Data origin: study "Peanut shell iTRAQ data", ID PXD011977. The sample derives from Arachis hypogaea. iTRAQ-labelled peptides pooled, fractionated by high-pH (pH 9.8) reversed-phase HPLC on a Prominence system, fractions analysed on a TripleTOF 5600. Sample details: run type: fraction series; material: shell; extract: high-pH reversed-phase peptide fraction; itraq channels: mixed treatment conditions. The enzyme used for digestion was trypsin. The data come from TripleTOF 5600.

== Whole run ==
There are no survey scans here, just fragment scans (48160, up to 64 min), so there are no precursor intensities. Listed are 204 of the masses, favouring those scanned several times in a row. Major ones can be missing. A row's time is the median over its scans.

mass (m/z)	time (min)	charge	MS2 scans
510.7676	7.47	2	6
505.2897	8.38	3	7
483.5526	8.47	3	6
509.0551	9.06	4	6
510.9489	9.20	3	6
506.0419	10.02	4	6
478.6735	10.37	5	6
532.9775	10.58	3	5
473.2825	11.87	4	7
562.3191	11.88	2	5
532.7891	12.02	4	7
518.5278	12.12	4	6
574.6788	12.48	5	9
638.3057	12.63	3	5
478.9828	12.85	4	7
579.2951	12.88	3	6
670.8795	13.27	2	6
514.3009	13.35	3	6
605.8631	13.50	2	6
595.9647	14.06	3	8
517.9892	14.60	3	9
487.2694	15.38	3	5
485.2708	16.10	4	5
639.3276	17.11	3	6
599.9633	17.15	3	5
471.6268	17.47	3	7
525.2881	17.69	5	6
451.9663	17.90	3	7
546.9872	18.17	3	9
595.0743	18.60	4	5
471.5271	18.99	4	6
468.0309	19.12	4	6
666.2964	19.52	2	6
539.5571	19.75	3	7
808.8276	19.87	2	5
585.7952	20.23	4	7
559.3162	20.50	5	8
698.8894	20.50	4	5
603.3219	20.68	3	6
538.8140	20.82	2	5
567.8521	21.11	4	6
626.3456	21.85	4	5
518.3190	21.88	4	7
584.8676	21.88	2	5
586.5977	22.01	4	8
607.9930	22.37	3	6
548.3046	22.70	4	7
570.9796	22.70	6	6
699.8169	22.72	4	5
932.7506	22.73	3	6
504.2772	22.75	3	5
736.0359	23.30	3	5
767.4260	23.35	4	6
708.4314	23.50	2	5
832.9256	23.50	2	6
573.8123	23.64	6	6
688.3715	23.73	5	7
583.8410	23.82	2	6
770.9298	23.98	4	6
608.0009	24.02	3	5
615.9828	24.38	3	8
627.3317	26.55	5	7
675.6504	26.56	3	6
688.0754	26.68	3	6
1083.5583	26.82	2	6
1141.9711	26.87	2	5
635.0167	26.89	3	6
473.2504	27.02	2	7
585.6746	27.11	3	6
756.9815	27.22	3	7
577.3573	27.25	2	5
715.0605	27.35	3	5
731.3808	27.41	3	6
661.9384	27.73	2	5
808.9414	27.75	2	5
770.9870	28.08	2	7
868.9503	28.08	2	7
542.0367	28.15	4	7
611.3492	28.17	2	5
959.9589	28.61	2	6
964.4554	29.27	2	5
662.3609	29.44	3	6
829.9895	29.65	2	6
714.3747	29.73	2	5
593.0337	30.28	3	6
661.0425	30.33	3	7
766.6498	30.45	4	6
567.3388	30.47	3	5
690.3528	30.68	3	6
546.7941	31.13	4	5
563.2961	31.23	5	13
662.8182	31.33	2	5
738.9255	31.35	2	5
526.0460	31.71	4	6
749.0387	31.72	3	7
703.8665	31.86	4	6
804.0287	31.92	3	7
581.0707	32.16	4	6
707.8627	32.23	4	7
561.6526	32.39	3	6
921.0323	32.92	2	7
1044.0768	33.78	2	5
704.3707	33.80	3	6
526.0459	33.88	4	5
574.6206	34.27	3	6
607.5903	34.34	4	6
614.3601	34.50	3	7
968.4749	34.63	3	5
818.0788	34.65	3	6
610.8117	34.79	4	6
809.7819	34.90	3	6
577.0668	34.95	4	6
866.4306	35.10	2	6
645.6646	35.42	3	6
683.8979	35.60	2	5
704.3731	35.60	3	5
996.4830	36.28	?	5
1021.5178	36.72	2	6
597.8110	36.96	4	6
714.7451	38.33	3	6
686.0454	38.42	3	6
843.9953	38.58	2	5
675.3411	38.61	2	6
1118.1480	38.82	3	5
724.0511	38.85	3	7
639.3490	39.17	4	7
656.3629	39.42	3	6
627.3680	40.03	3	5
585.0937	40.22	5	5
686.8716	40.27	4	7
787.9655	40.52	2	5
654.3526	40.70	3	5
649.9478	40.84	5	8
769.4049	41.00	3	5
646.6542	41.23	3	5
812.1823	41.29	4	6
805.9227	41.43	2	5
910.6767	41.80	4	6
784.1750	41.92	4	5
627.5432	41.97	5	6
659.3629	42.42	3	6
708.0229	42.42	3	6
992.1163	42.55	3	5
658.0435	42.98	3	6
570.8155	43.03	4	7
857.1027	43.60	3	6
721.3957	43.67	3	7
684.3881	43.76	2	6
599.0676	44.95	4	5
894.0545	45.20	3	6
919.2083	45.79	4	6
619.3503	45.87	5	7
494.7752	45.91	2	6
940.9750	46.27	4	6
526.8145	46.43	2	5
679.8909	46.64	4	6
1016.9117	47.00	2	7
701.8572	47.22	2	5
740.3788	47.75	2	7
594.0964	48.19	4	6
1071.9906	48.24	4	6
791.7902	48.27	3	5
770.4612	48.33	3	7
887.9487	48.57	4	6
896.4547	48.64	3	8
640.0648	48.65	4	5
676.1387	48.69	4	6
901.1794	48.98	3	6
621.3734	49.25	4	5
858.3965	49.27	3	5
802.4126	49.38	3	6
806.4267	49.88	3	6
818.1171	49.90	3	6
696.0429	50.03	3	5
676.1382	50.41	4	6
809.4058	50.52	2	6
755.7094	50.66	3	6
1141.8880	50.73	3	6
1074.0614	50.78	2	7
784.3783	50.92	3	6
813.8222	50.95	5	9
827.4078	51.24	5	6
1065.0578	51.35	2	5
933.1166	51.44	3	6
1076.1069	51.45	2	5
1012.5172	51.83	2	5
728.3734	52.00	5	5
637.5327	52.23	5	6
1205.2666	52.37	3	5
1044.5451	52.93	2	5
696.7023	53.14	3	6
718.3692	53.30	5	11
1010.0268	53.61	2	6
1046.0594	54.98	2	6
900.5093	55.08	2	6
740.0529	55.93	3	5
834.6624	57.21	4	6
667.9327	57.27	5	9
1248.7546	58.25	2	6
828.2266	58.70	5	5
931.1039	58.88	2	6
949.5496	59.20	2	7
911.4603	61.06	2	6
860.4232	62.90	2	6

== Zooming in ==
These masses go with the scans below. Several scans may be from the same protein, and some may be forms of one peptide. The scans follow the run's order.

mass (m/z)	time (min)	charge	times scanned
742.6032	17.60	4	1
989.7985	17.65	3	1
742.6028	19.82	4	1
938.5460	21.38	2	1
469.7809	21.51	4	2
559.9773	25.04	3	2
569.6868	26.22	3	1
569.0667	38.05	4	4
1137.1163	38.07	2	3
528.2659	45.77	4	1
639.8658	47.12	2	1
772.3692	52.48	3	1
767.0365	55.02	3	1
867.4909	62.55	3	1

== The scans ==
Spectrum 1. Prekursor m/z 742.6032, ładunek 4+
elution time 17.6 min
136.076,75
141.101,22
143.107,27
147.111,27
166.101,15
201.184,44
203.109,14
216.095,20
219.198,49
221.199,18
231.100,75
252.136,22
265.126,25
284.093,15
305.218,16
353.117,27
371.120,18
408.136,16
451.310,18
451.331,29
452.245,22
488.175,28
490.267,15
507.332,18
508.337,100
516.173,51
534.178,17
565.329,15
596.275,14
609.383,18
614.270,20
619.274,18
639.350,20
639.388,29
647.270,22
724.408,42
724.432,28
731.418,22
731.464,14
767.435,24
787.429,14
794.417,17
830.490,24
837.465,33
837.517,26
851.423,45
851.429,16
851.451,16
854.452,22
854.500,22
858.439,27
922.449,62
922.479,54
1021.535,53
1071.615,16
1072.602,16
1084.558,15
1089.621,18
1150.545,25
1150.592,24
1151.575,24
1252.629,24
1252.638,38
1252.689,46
Labelled peaks: 451.31 y1, 508.34 y2, 639.39 y3, 767.44 y4, 1084.56 y7, 1252.64 y9, 452.25 b1, 565.33 b2, 794.42 b4, 851.42 b5, 922.45 b6, 1021.54 b7, 1150.59 b8, 408.14 internal YED, 136.08 Y immonium
Interpretation: (itraq8)-M(ox)LNDGAVEYEDGTPATESQMGK(itraq8)
Match probability: 0.99
Protein: Cytochrome c domain-containing protein (Ahy_A01g004046, A0A445EV57)

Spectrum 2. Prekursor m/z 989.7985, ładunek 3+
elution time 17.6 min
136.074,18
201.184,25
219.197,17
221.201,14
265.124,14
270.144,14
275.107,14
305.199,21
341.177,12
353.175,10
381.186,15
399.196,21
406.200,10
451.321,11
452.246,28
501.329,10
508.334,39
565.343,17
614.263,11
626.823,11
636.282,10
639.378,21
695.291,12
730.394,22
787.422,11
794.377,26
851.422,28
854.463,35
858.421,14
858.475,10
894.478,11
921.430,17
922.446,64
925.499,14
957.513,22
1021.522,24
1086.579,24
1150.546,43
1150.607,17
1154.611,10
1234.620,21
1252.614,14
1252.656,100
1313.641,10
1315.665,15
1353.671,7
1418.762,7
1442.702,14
The same neutral mass as scan 1, at another charge and at about the same time. The peaks in common include scan 1's b2, b5, b6, b7, y1, y2, y3 and y9.
Labelled peaks: 451.32 y1, 508.33 y2, 639.38 y3, 854.46 y5, 1252.66 y9, 626.82 y9^2, 452.25 b1, 565.34 b2, 851.42 b5, 922.45 b6, 1021.52 b7, 1313.64 b9, 1442.70 b10, 1234.62 y9-H2O, 501.33 b2-CH4SO, 787.42 b5-CH4SO, 270.14 internal TPA, 136.07 Y immonium
Interpretation: (itraq8)-M(ox)LNDGAVEYEDGTPATESQMGK(itraq8)
Match probability: 0.99
Protein: Cytochrome c domain-containing protein (Ahy_A01g004046, A0A445EV57)

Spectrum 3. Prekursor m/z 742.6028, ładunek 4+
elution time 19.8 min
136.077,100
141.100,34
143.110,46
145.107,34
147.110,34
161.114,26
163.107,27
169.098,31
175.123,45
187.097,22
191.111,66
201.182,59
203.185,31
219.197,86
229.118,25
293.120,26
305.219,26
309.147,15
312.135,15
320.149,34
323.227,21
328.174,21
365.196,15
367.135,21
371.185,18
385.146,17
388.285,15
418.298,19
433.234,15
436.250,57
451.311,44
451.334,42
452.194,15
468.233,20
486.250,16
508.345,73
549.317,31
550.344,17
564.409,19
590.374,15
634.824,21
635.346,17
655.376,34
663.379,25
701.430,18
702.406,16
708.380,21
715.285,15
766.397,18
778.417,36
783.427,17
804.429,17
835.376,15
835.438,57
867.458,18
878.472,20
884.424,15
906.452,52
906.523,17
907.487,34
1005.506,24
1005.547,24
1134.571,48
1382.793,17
Labelled peaks: 451.31 y1, 508.35 y2, 655.38 y3, 783.43 y4, 634.82 y9^2, 436.25 b1, 663.38 b3, 778.42 b4, 835.44 b5, 906.45 b6, 1005.55 b7, 1134.57 b8, 766.40 y4-NH3, 878.47 a6, 136.08 Y immonium
Interpretation: (itraq8)-MLNDGAVEYEDGTPATESQM(ox)GK(itraq8)
Match probability: 0.99
Protein: Cytochrome c domain-containing protein (Ahy_A01g004046, A0A445EV57)

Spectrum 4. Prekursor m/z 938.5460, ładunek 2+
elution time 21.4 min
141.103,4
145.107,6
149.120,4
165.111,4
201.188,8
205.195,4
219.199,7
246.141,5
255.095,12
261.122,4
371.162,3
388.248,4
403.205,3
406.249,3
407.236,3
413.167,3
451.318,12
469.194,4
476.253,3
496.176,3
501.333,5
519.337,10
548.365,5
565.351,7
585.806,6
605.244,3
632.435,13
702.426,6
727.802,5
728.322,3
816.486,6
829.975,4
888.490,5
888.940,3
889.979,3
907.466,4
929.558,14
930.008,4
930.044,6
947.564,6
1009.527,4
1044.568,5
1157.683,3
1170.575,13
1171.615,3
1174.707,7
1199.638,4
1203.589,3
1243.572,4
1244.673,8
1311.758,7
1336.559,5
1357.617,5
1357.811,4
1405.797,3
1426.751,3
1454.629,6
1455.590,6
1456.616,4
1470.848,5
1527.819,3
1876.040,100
Labelled peaks: 451.32 y1, 565.35 y2, 702.43 y3, 929.56 y5, 1044.57 y6, 1244.67 y8, 1470.85 y10, 519.34 b2, 632.44 b3, 947.56 b6, 1174.71 b8, 1311.76 b9, 501.33 b2-H2O, 1157.68 b8-NH3, 930.04 precursor-NH3^2
Interpretation: (itraq8)-TIISLDLNHNK(itraq8)
Match probability: 0.99
Protein: Leucine-rich repeat-containing N-terminal plant-type domain-containing protein (Ahy_A06g026677, A0A445CLA4)

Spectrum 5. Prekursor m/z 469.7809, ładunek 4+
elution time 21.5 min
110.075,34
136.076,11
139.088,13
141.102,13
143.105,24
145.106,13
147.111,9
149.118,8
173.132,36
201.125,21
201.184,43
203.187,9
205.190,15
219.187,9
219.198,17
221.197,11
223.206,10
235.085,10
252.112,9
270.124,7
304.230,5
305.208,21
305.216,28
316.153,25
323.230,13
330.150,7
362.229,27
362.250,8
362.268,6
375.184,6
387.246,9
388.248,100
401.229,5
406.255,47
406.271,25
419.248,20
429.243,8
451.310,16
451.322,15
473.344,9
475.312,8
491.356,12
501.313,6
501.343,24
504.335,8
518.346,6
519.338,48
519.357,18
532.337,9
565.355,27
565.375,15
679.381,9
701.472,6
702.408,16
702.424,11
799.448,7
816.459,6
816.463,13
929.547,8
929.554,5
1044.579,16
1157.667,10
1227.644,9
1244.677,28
Same neutral mass as scan 4, at another charge and at about the same time. Shared peaks include that scan's b2, y1, y2, y3, y5, y6 and y8.
Labelled peaks: 451.32 y1, 565.36 y2, 702.42 y3, 816.46 y4, 929.55 y5, 1044.58 y6, 1157.67 y7, 1244.68 y8, 679.38 y9^2, 406.26 b1, 519.34 b2, 799.45 y4-NH3, 1227.64 y8-NH3, 501.34 b2-H2O, 929.55 b6-H2O, 491.36 a2
Interpretation: (itraq8)-TIISLDLNHNK(itraq8)
Match probability: 0.99
Protein: Leucine-rich repeat-containing N-terminal plant-type domain-containing protein (Ahy_A06g026677, A0A445CLA4)

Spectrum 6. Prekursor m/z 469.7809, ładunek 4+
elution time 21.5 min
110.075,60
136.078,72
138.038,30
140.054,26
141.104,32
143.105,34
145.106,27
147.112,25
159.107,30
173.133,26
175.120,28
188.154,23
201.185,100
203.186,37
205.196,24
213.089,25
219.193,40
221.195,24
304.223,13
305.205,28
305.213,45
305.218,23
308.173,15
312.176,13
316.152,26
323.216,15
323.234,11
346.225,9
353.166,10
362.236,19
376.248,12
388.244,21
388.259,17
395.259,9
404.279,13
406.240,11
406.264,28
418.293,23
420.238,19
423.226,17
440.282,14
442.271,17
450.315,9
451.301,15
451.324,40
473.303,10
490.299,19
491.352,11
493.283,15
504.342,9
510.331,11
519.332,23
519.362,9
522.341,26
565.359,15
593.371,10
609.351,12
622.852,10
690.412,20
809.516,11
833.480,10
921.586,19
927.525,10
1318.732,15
Same precursor as scan 5 and at about the same time. The peaks in common include scan 5's b1, y1 and y2.
Labelled peaks: 451.32 y1, 565.36 y2, 622.85 y8^2, 406.26 b1, 491.35 a2, 305.21 intact tag
Interpretation: (itraq8)-TIISLDLNHNK(itraq8)
Match probability: 0.90
Protein: Leucine-rich repeat-containing N-terminal plant-type domain-containing protein (Ahy_A06g026677, A0A445CLA4)

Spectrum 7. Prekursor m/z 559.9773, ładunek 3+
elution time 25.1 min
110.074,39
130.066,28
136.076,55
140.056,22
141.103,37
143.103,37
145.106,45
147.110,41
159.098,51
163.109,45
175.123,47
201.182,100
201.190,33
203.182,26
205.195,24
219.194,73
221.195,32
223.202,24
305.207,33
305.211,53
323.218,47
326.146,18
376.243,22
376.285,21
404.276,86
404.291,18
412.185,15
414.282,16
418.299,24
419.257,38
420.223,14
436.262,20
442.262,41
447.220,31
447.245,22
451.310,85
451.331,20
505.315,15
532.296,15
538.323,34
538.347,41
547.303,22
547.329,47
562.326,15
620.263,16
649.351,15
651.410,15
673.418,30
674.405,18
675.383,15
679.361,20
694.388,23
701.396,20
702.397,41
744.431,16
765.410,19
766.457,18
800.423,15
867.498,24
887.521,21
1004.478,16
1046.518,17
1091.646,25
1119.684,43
Labelled peaks: 451.31 y1, 538.35 y2, 766.46 y4, 419.26 b1, 547.30 b2, 694.39 b3, 765.41 b4, 305.21 intact tag
Interpretation: (itraq8)-NQFAFDLSK(itraq8)
Match probability: 0.90
Protein: Leucine-rich repeat-containing N-terminal plant-type domain-containing protein (Ahy_A06g026677, A0A445CLA4)

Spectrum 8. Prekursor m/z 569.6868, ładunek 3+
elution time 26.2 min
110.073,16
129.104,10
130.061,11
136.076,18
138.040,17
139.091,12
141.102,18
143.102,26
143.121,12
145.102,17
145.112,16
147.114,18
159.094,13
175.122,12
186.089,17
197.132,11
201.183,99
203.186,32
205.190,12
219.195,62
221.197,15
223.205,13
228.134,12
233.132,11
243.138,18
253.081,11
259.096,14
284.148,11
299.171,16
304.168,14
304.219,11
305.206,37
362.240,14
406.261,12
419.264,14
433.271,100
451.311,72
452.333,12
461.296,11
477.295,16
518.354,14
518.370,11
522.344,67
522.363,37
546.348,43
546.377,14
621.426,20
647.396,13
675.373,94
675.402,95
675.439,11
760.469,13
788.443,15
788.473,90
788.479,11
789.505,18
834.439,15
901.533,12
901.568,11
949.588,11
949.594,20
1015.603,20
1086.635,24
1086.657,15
Labelled peaks: 451.31 y1, 522.36 y2, 621.43 y3, 433.27 b1, 546.35 b2, 675.40 b3, 788.48 b4, 901.57 b5, 1015.60 b6, 1086.66 b7, 675.44 y4-NH3, 518.35 a2, 647.40 a3, 299.17 internal INA
Interpretation: (itraq8)-QLELINAVAK(itraq8)
Match probability: 0.99
Protein: Fibronectin type III-like domain-containing protein (Ahy_A07g033557, A0A445C9U1)

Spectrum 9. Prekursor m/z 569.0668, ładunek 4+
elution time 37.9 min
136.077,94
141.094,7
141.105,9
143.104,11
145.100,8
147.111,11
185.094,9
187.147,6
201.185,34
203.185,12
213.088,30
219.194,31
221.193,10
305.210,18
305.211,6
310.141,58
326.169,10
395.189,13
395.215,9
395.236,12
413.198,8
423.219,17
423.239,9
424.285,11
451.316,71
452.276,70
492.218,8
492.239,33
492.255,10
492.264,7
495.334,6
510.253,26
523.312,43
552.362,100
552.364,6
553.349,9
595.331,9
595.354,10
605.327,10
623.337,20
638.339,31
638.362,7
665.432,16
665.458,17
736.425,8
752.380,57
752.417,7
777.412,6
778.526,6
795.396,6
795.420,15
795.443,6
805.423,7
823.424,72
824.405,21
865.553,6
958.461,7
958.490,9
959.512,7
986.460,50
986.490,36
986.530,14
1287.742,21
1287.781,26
Labelled peaks: 451.32 y1, 552.36 y2, 665.46 y3, 778.53 y4, 865.55 y5, 1287.78 y9, 452.28 b1, 523.31 b2, 638.34 b3, 752.38 b5, 823.42 b6, 986.49 b7, 805.42 b6-H2O, 424.29 a1, 795.42 a6, 958.49 a7, 326.17 internal PDL, 413.20 internal PDLS, 423.22 internal PPDL, 510.25 internal PPDLS, 623.34 internal PPDLSL, 136.08 Y immonium, 305.21 intact tag
Interpretation: (itraq8)-FAN(deam)GGAYPPDLSLITK(itraq8)
Match probability: 0.99
Protein: Cytochrome c domain-containing protein (Ahy_A01g004046, A0A445EV57)

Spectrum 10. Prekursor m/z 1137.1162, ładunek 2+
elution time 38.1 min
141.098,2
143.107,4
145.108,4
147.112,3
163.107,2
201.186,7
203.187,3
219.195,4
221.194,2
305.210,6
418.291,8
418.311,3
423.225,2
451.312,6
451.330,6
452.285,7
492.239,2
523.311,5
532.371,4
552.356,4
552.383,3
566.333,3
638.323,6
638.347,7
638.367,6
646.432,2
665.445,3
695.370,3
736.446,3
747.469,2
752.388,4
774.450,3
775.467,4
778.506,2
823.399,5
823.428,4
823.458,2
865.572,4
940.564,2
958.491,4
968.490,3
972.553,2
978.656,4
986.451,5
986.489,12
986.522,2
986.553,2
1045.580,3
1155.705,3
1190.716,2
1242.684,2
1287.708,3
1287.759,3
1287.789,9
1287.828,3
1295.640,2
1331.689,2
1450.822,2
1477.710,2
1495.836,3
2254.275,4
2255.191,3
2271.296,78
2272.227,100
Same neutral mass as scan 9, at another charge and at about the same time. The peaks in common include scan 9's b5, b6, b7, y1, y2, y3, y5 and y9.
Labelled peaks: 451.31 y1, 552.36 y2, 665.45 y3, 865.57 y5, 978.66 y6, 1190.72 y8, 1287.79 y9, 1450.82 y10, 452.29 b1, 523.31 b2, 638.35 b3, 695.37 b4, 752.39 b5, 823.43 b6, 986.49 b7, 1295.64 b10, 968.49 b7-H2O, 1477.71 b12-H2O, 958.49 a7, 423.23 internal PPDL
Interpretation: (itraq8)-FAN(deam)GGAYPPDLSLITK(itraq8)
Match probability: 0.99
Protein: Cytochrome c domain-containing protein (Ahy_A01g004046, A0A445EV57)

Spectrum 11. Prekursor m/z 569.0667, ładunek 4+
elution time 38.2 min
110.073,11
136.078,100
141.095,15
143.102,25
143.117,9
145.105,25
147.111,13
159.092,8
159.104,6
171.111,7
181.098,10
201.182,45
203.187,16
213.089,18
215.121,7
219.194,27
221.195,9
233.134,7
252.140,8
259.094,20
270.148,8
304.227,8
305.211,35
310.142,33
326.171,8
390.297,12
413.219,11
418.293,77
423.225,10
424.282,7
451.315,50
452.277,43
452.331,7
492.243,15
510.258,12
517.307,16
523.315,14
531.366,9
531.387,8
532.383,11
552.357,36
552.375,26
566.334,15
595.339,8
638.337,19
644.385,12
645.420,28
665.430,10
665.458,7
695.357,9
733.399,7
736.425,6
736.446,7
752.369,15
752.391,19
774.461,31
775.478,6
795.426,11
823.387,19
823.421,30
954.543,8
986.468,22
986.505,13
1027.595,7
Same precursor as scan 9 and at about the same time. The peaks in common include scan 9's b2, b3, b5, b6, b7, y1, y2 and y3.
Labelled peaks: 451.32 y1, 552.36 y2, 665.46 y3, 644.39 y9^2, 452.28 b1, 523.32 b2, 638.34 b3, 695.36 b4, 752.39 b5, 823.42 b6, 986.51 b7, 424.28 a1, 795.43 a6, 326.17 internal PDL, 136.08 Y immonium, 305.21 intact tag
Interpretation: (itraq8)-FAN(deam)GGAYPPDLSLITK(itraq8)
Match probability: 0.99
Protein: Cytochrome c domain-containing protein (Ahy_A01g004046, A0A445EV57)

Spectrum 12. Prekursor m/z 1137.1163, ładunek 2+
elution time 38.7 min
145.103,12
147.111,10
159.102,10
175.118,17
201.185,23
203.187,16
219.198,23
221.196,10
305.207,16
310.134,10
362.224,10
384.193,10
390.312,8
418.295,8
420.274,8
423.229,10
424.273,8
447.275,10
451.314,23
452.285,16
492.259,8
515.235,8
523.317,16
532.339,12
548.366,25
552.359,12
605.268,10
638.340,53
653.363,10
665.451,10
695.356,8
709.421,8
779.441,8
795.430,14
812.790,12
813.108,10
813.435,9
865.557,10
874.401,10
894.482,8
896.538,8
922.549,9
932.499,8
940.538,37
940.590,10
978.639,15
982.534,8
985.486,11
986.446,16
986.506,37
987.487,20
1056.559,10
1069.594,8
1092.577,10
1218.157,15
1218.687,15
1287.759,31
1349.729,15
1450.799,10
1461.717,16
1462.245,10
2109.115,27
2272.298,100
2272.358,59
The same precursor as scan 10. Shared peaks include that scan's b3, b4, b7, y1, y2, y3, y5 and y6.
Labelled peaks: 451.31 y1, 552.36 y2, 665.45 y3, 865.56 y5, 978.64 y6, 1287.76 y9, 452.29 b1, 523.32 b2, 638.34 b3, 695.36 b4, 986.51 b7, 310.13 internal PPD
Interpretation: (itraq8)-FAN(deam)GGAYPPDLSLITK(itraq8)
Match probability: 0.99
Protein: Cytochrome c domain-containing protein (Ahy_A01g004046, A0A445EV57)

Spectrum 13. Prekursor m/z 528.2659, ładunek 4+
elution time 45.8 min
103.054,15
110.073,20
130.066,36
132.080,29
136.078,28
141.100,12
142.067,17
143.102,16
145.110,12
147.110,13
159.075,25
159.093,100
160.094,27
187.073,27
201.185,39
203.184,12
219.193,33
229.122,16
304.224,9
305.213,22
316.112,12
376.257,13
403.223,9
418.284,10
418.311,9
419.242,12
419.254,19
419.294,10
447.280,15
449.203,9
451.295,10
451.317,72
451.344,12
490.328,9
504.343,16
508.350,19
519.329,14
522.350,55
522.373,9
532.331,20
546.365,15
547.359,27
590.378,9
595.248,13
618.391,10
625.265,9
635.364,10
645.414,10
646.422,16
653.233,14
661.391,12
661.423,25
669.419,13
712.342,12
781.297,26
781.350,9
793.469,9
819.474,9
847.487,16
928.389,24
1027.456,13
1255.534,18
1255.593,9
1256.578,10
Labelled peaks: 451.32 y1, 522.35 y2, 669.42 y3, 187.07 b2, 316.11 b3, 781.30 b7, 928.39 b8, 1027.46 b9, 504.34 y2-H2O, 159.08 a2, 110.07 H immonium, 159.09 W immonium, 305.21 intact tag, 160.09 W immonium iso1
Interpretation: DAEEAHQFVLDWFAK(itraq8)
Match probability: 0.99
Protein: Dienelactone hydrolase domain-containing protein (Ahy_B01g055833, A0A445AXA6)

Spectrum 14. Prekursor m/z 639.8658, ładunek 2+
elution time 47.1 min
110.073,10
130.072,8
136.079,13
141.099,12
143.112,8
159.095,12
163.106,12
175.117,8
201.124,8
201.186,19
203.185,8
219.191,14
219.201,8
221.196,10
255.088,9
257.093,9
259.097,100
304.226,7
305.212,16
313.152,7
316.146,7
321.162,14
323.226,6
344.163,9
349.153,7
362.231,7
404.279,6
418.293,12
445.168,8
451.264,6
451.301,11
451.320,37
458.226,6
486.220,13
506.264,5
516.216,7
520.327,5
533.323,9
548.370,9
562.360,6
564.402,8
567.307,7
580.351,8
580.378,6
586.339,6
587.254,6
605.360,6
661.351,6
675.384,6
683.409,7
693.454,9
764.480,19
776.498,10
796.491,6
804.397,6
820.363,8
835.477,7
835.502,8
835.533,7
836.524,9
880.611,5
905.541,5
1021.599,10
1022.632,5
Labelled peaks: 175.12 y1, 675.38 y6, 533.32 b2, 586.34 b3-H2O, 305.21 intact tag
Interpretation: (itraq8)-EVATVATQR
Match probability: 0.30
Protein: Tower domain-containing protein (Ahy_A04g021585, A0A445DKU2), if the peptide is right

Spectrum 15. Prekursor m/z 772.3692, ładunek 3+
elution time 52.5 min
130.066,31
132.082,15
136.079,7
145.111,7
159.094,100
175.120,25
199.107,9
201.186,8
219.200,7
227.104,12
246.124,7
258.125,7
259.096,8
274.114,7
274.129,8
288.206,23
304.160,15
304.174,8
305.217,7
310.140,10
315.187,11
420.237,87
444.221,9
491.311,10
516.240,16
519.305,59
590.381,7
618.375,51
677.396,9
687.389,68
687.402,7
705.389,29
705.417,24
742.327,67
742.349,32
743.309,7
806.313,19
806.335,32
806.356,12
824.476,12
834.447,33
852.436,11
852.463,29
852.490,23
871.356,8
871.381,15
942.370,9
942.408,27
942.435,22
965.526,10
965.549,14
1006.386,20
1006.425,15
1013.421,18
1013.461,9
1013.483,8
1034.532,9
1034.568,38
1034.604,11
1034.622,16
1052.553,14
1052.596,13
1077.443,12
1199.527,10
Labelled peaks: 175.12 y1, 304.16 y2, 806.34 y6, 1006.43 y8, 1077.44 y9, 420.24 b1, 519.31 b2, 618.38 b3, 705.42 b4, 852.49 b5, 965.55 b6, 1052.60 b7, 516.24 y4-CH4SO, 871.38 y7-CH4SO, 1199.53 y10-CH4SO, 687.40 b4-H2O, 1034.57 b7-H2O, 491.31 a2, 590.38 a3, 824.48 a5, 199.11 internal EP-CO, 227.10 internal EP, 258.13 internal WA, 159.09 W immonium
Interpretation: (itraq8)-DVVSFLSWAAEPEM(ox)EER
Match probability: 0.99
Protein: Cytochrome c domain-containing protein (Ahy_A01g004046, A0A445EV57)

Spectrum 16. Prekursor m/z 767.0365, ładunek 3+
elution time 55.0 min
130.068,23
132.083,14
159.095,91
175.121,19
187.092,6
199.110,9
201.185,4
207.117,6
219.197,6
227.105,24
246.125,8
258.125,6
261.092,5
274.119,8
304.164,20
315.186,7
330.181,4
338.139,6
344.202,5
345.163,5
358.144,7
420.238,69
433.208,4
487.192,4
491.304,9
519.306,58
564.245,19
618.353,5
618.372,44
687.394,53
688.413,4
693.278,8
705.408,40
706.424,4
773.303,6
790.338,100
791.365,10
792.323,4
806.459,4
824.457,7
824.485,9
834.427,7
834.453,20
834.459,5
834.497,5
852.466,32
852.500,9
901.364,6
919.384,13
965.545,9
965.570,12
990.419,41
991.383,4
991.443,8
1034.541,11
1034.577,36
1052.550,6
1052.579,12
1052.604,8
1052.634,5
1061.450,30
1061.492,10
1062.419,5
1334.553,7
Relative to scan 15, the neutral mass is about 16.00 Da lighter. The peaks in common include scan 15's b1, b2, b3, b4, b6, b7, y1 and y2. Moved by the same mass: scan 15's y6 to 790.34, y8 to 990.42, y9 to 1061.45.
Labelled peaks: 175.12 y1, 304.16 y2, 433.21 y3, 564.25 y4, 693.28 y5, 790.34 y6, 919.38 y7, 990.42 y8, 1061.45 y9, 1334.55 y11, 420.24 b1, 519.31 b2, 618.37 b3, 705.41 b4, 852.47 b5, 965.57 b6, 1052.60 b7, 338.14 y5-H2O^2, 773.30 y6-NH3, 901.36 y7-H2O, 487.19 y8-NH3^2, 687.39 b4-H2O, 834.46 b5-H2O, 1034.58 b7-H2O, 491.30 a2, 824.49 a5, 246.13 internal SW-CO, 258.13 internal WA, 261.09 internal EM, 274.12 internal SW, 358.14 internal PEM
Interpretation: (itraq8)-DVVSFLSWAAEPEMEER
Match probability: 0.99
Protein: Cytochrome c domain-containing protein (Ahy_A01g004046, A0A445EV57)

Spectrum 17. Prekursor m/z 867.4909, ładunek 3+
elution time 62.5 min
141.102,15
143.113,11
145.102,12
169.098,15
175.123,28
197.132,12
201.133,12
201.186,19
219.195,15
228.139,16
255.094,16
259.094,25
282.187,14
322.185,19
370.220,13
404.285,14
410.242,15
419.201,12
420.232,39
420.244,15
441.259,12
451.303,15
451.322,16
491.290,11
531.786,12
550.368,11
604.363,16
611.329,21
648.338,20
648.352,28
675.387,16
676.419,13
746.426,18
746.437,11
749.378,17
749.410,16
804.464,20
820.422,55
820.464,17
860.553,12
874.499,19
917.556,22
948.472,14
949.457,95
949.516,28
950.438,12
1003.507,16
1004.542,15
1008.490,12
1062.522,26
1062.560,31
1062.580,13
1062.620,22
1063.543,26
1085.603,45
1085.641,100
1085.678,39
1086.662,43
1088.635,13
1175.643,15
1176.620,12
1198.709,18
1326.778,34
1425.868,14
Labelled peaks: 322.19 y2, 676.42 y5, 804.46 y6, 917.56 y7, 1085.64 y9, 1198.71 y10, 1326.78 y11, 1425.87 y12, 420.24 b1, 648.35 b3, 749.41 b4, 820.42 b5, 1062.56 b7, 1175.64 b8
Interpretation: (itraq8)-DLDTAELLVQLPALQQLLFR
Match probability: 0.99
Protein: ENTH domain-containing protein (Ahy_A01g001253, A0A445EMI0)

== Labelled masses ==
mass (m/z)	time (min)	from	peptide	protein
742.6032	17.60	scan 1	(itraq8)-M(ox)LNDGAVEYEDGTPATESQMGK(itraq8)	Cytochrome c domain-containing protein (A0A445EV57)
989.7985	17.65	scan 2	(itraq8)-M(ox)LNDGAVEYEDGTPATESQMGK(itraq8)	Cytochrome c domain-containing protein (A0A445EV57)
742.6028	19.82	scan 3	(itraq8)-MLNDGAVEYEDGTPATESQM(ox)GK(itraq8)	Cytochrome c domain-containing protein (A0A445EV57)
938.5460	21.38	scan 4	(itraq8)-TIISLDLNHNK(itraq8)	Leucine-rich repeat-containing N-terminal plant-type domain-containing protein (A0A445CLA4)
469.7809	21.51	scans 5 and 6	(itraq8)-TIISLDLNHNK(itraq8)	Leucine-rich repeat-containing N-terminal plant-type domain-containing protein (A0A445CLA4)
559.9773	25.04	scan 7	(itraq8)-NQFAFDLSK(itraq8)	Leucine-rich repeat-containing N-terminal plant-type domain-containing protein (A0A445CLA4)
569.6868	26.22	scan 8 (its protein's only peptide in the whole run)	(itraq8)-QLELINAVAK(itraq8)	Fibronectin type III-like domain-containing protein (A0A445C9U1) (rests on one peptide)
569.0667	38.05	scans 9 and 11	(itraq8)-FAN(deam)GGAYPPDLSLITK(itraq8)	Cytochrome c domain-containing protein (A0A445EV57)
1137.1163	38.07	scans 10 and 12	(itraq8)-FAN(deam)GGAYPPDLSLITK(itraq8)	Cytochrome c domain-containing protein (A0A445EV57)
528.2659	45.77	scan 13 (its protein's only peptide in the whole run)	DAEEAHQFVLDWFAK(itraq8)	Dienelactone hydrolase domain-containing protein (A0A445AXA6) (rests on one peptide)
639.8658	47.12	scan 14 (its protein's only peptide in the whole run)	(itraq8)-EVATVATQR (only a guess)	Tower domain-containing protein (A0A445DKU2), if the peptide is right (rests on one peptide)
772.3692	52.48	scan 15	(itraq8)-DVVSFLSWAAEPEM(ox)EER	Cytochrome c domain-containing protein (A0A445EV57)
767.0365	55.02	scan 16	(itraq8)-DVVSFLSWAAEPEMEER	Cytochrome c domain-containing protein (A0A445EV57)
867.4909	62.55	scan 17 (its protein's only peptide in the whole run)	(itraq8)-DLDTAELLVQLPALQQLLFR	ENTH domain-containing protein (A0A445EMI0) (rests on one peptide)

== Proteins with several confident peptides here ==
- Scans 1, 2, 3, 9, 10, 11, 12, 15 and 16: 3 peptides of Cytochrome c domain-containing protein (Ahy_A01g004046, A0A445EV57). These scans cover residues 169-184 and 229-267 of its 307 residues.
- Scans 4, 5, 6 and 7: 2 peptides of Leucine-rich repeat-containing N-terminal plant-type domain-containing protein (Ahy_A06g026677, A0A445CLA4). These scans cover residues 252-260 and 266-276 of its 335 residues.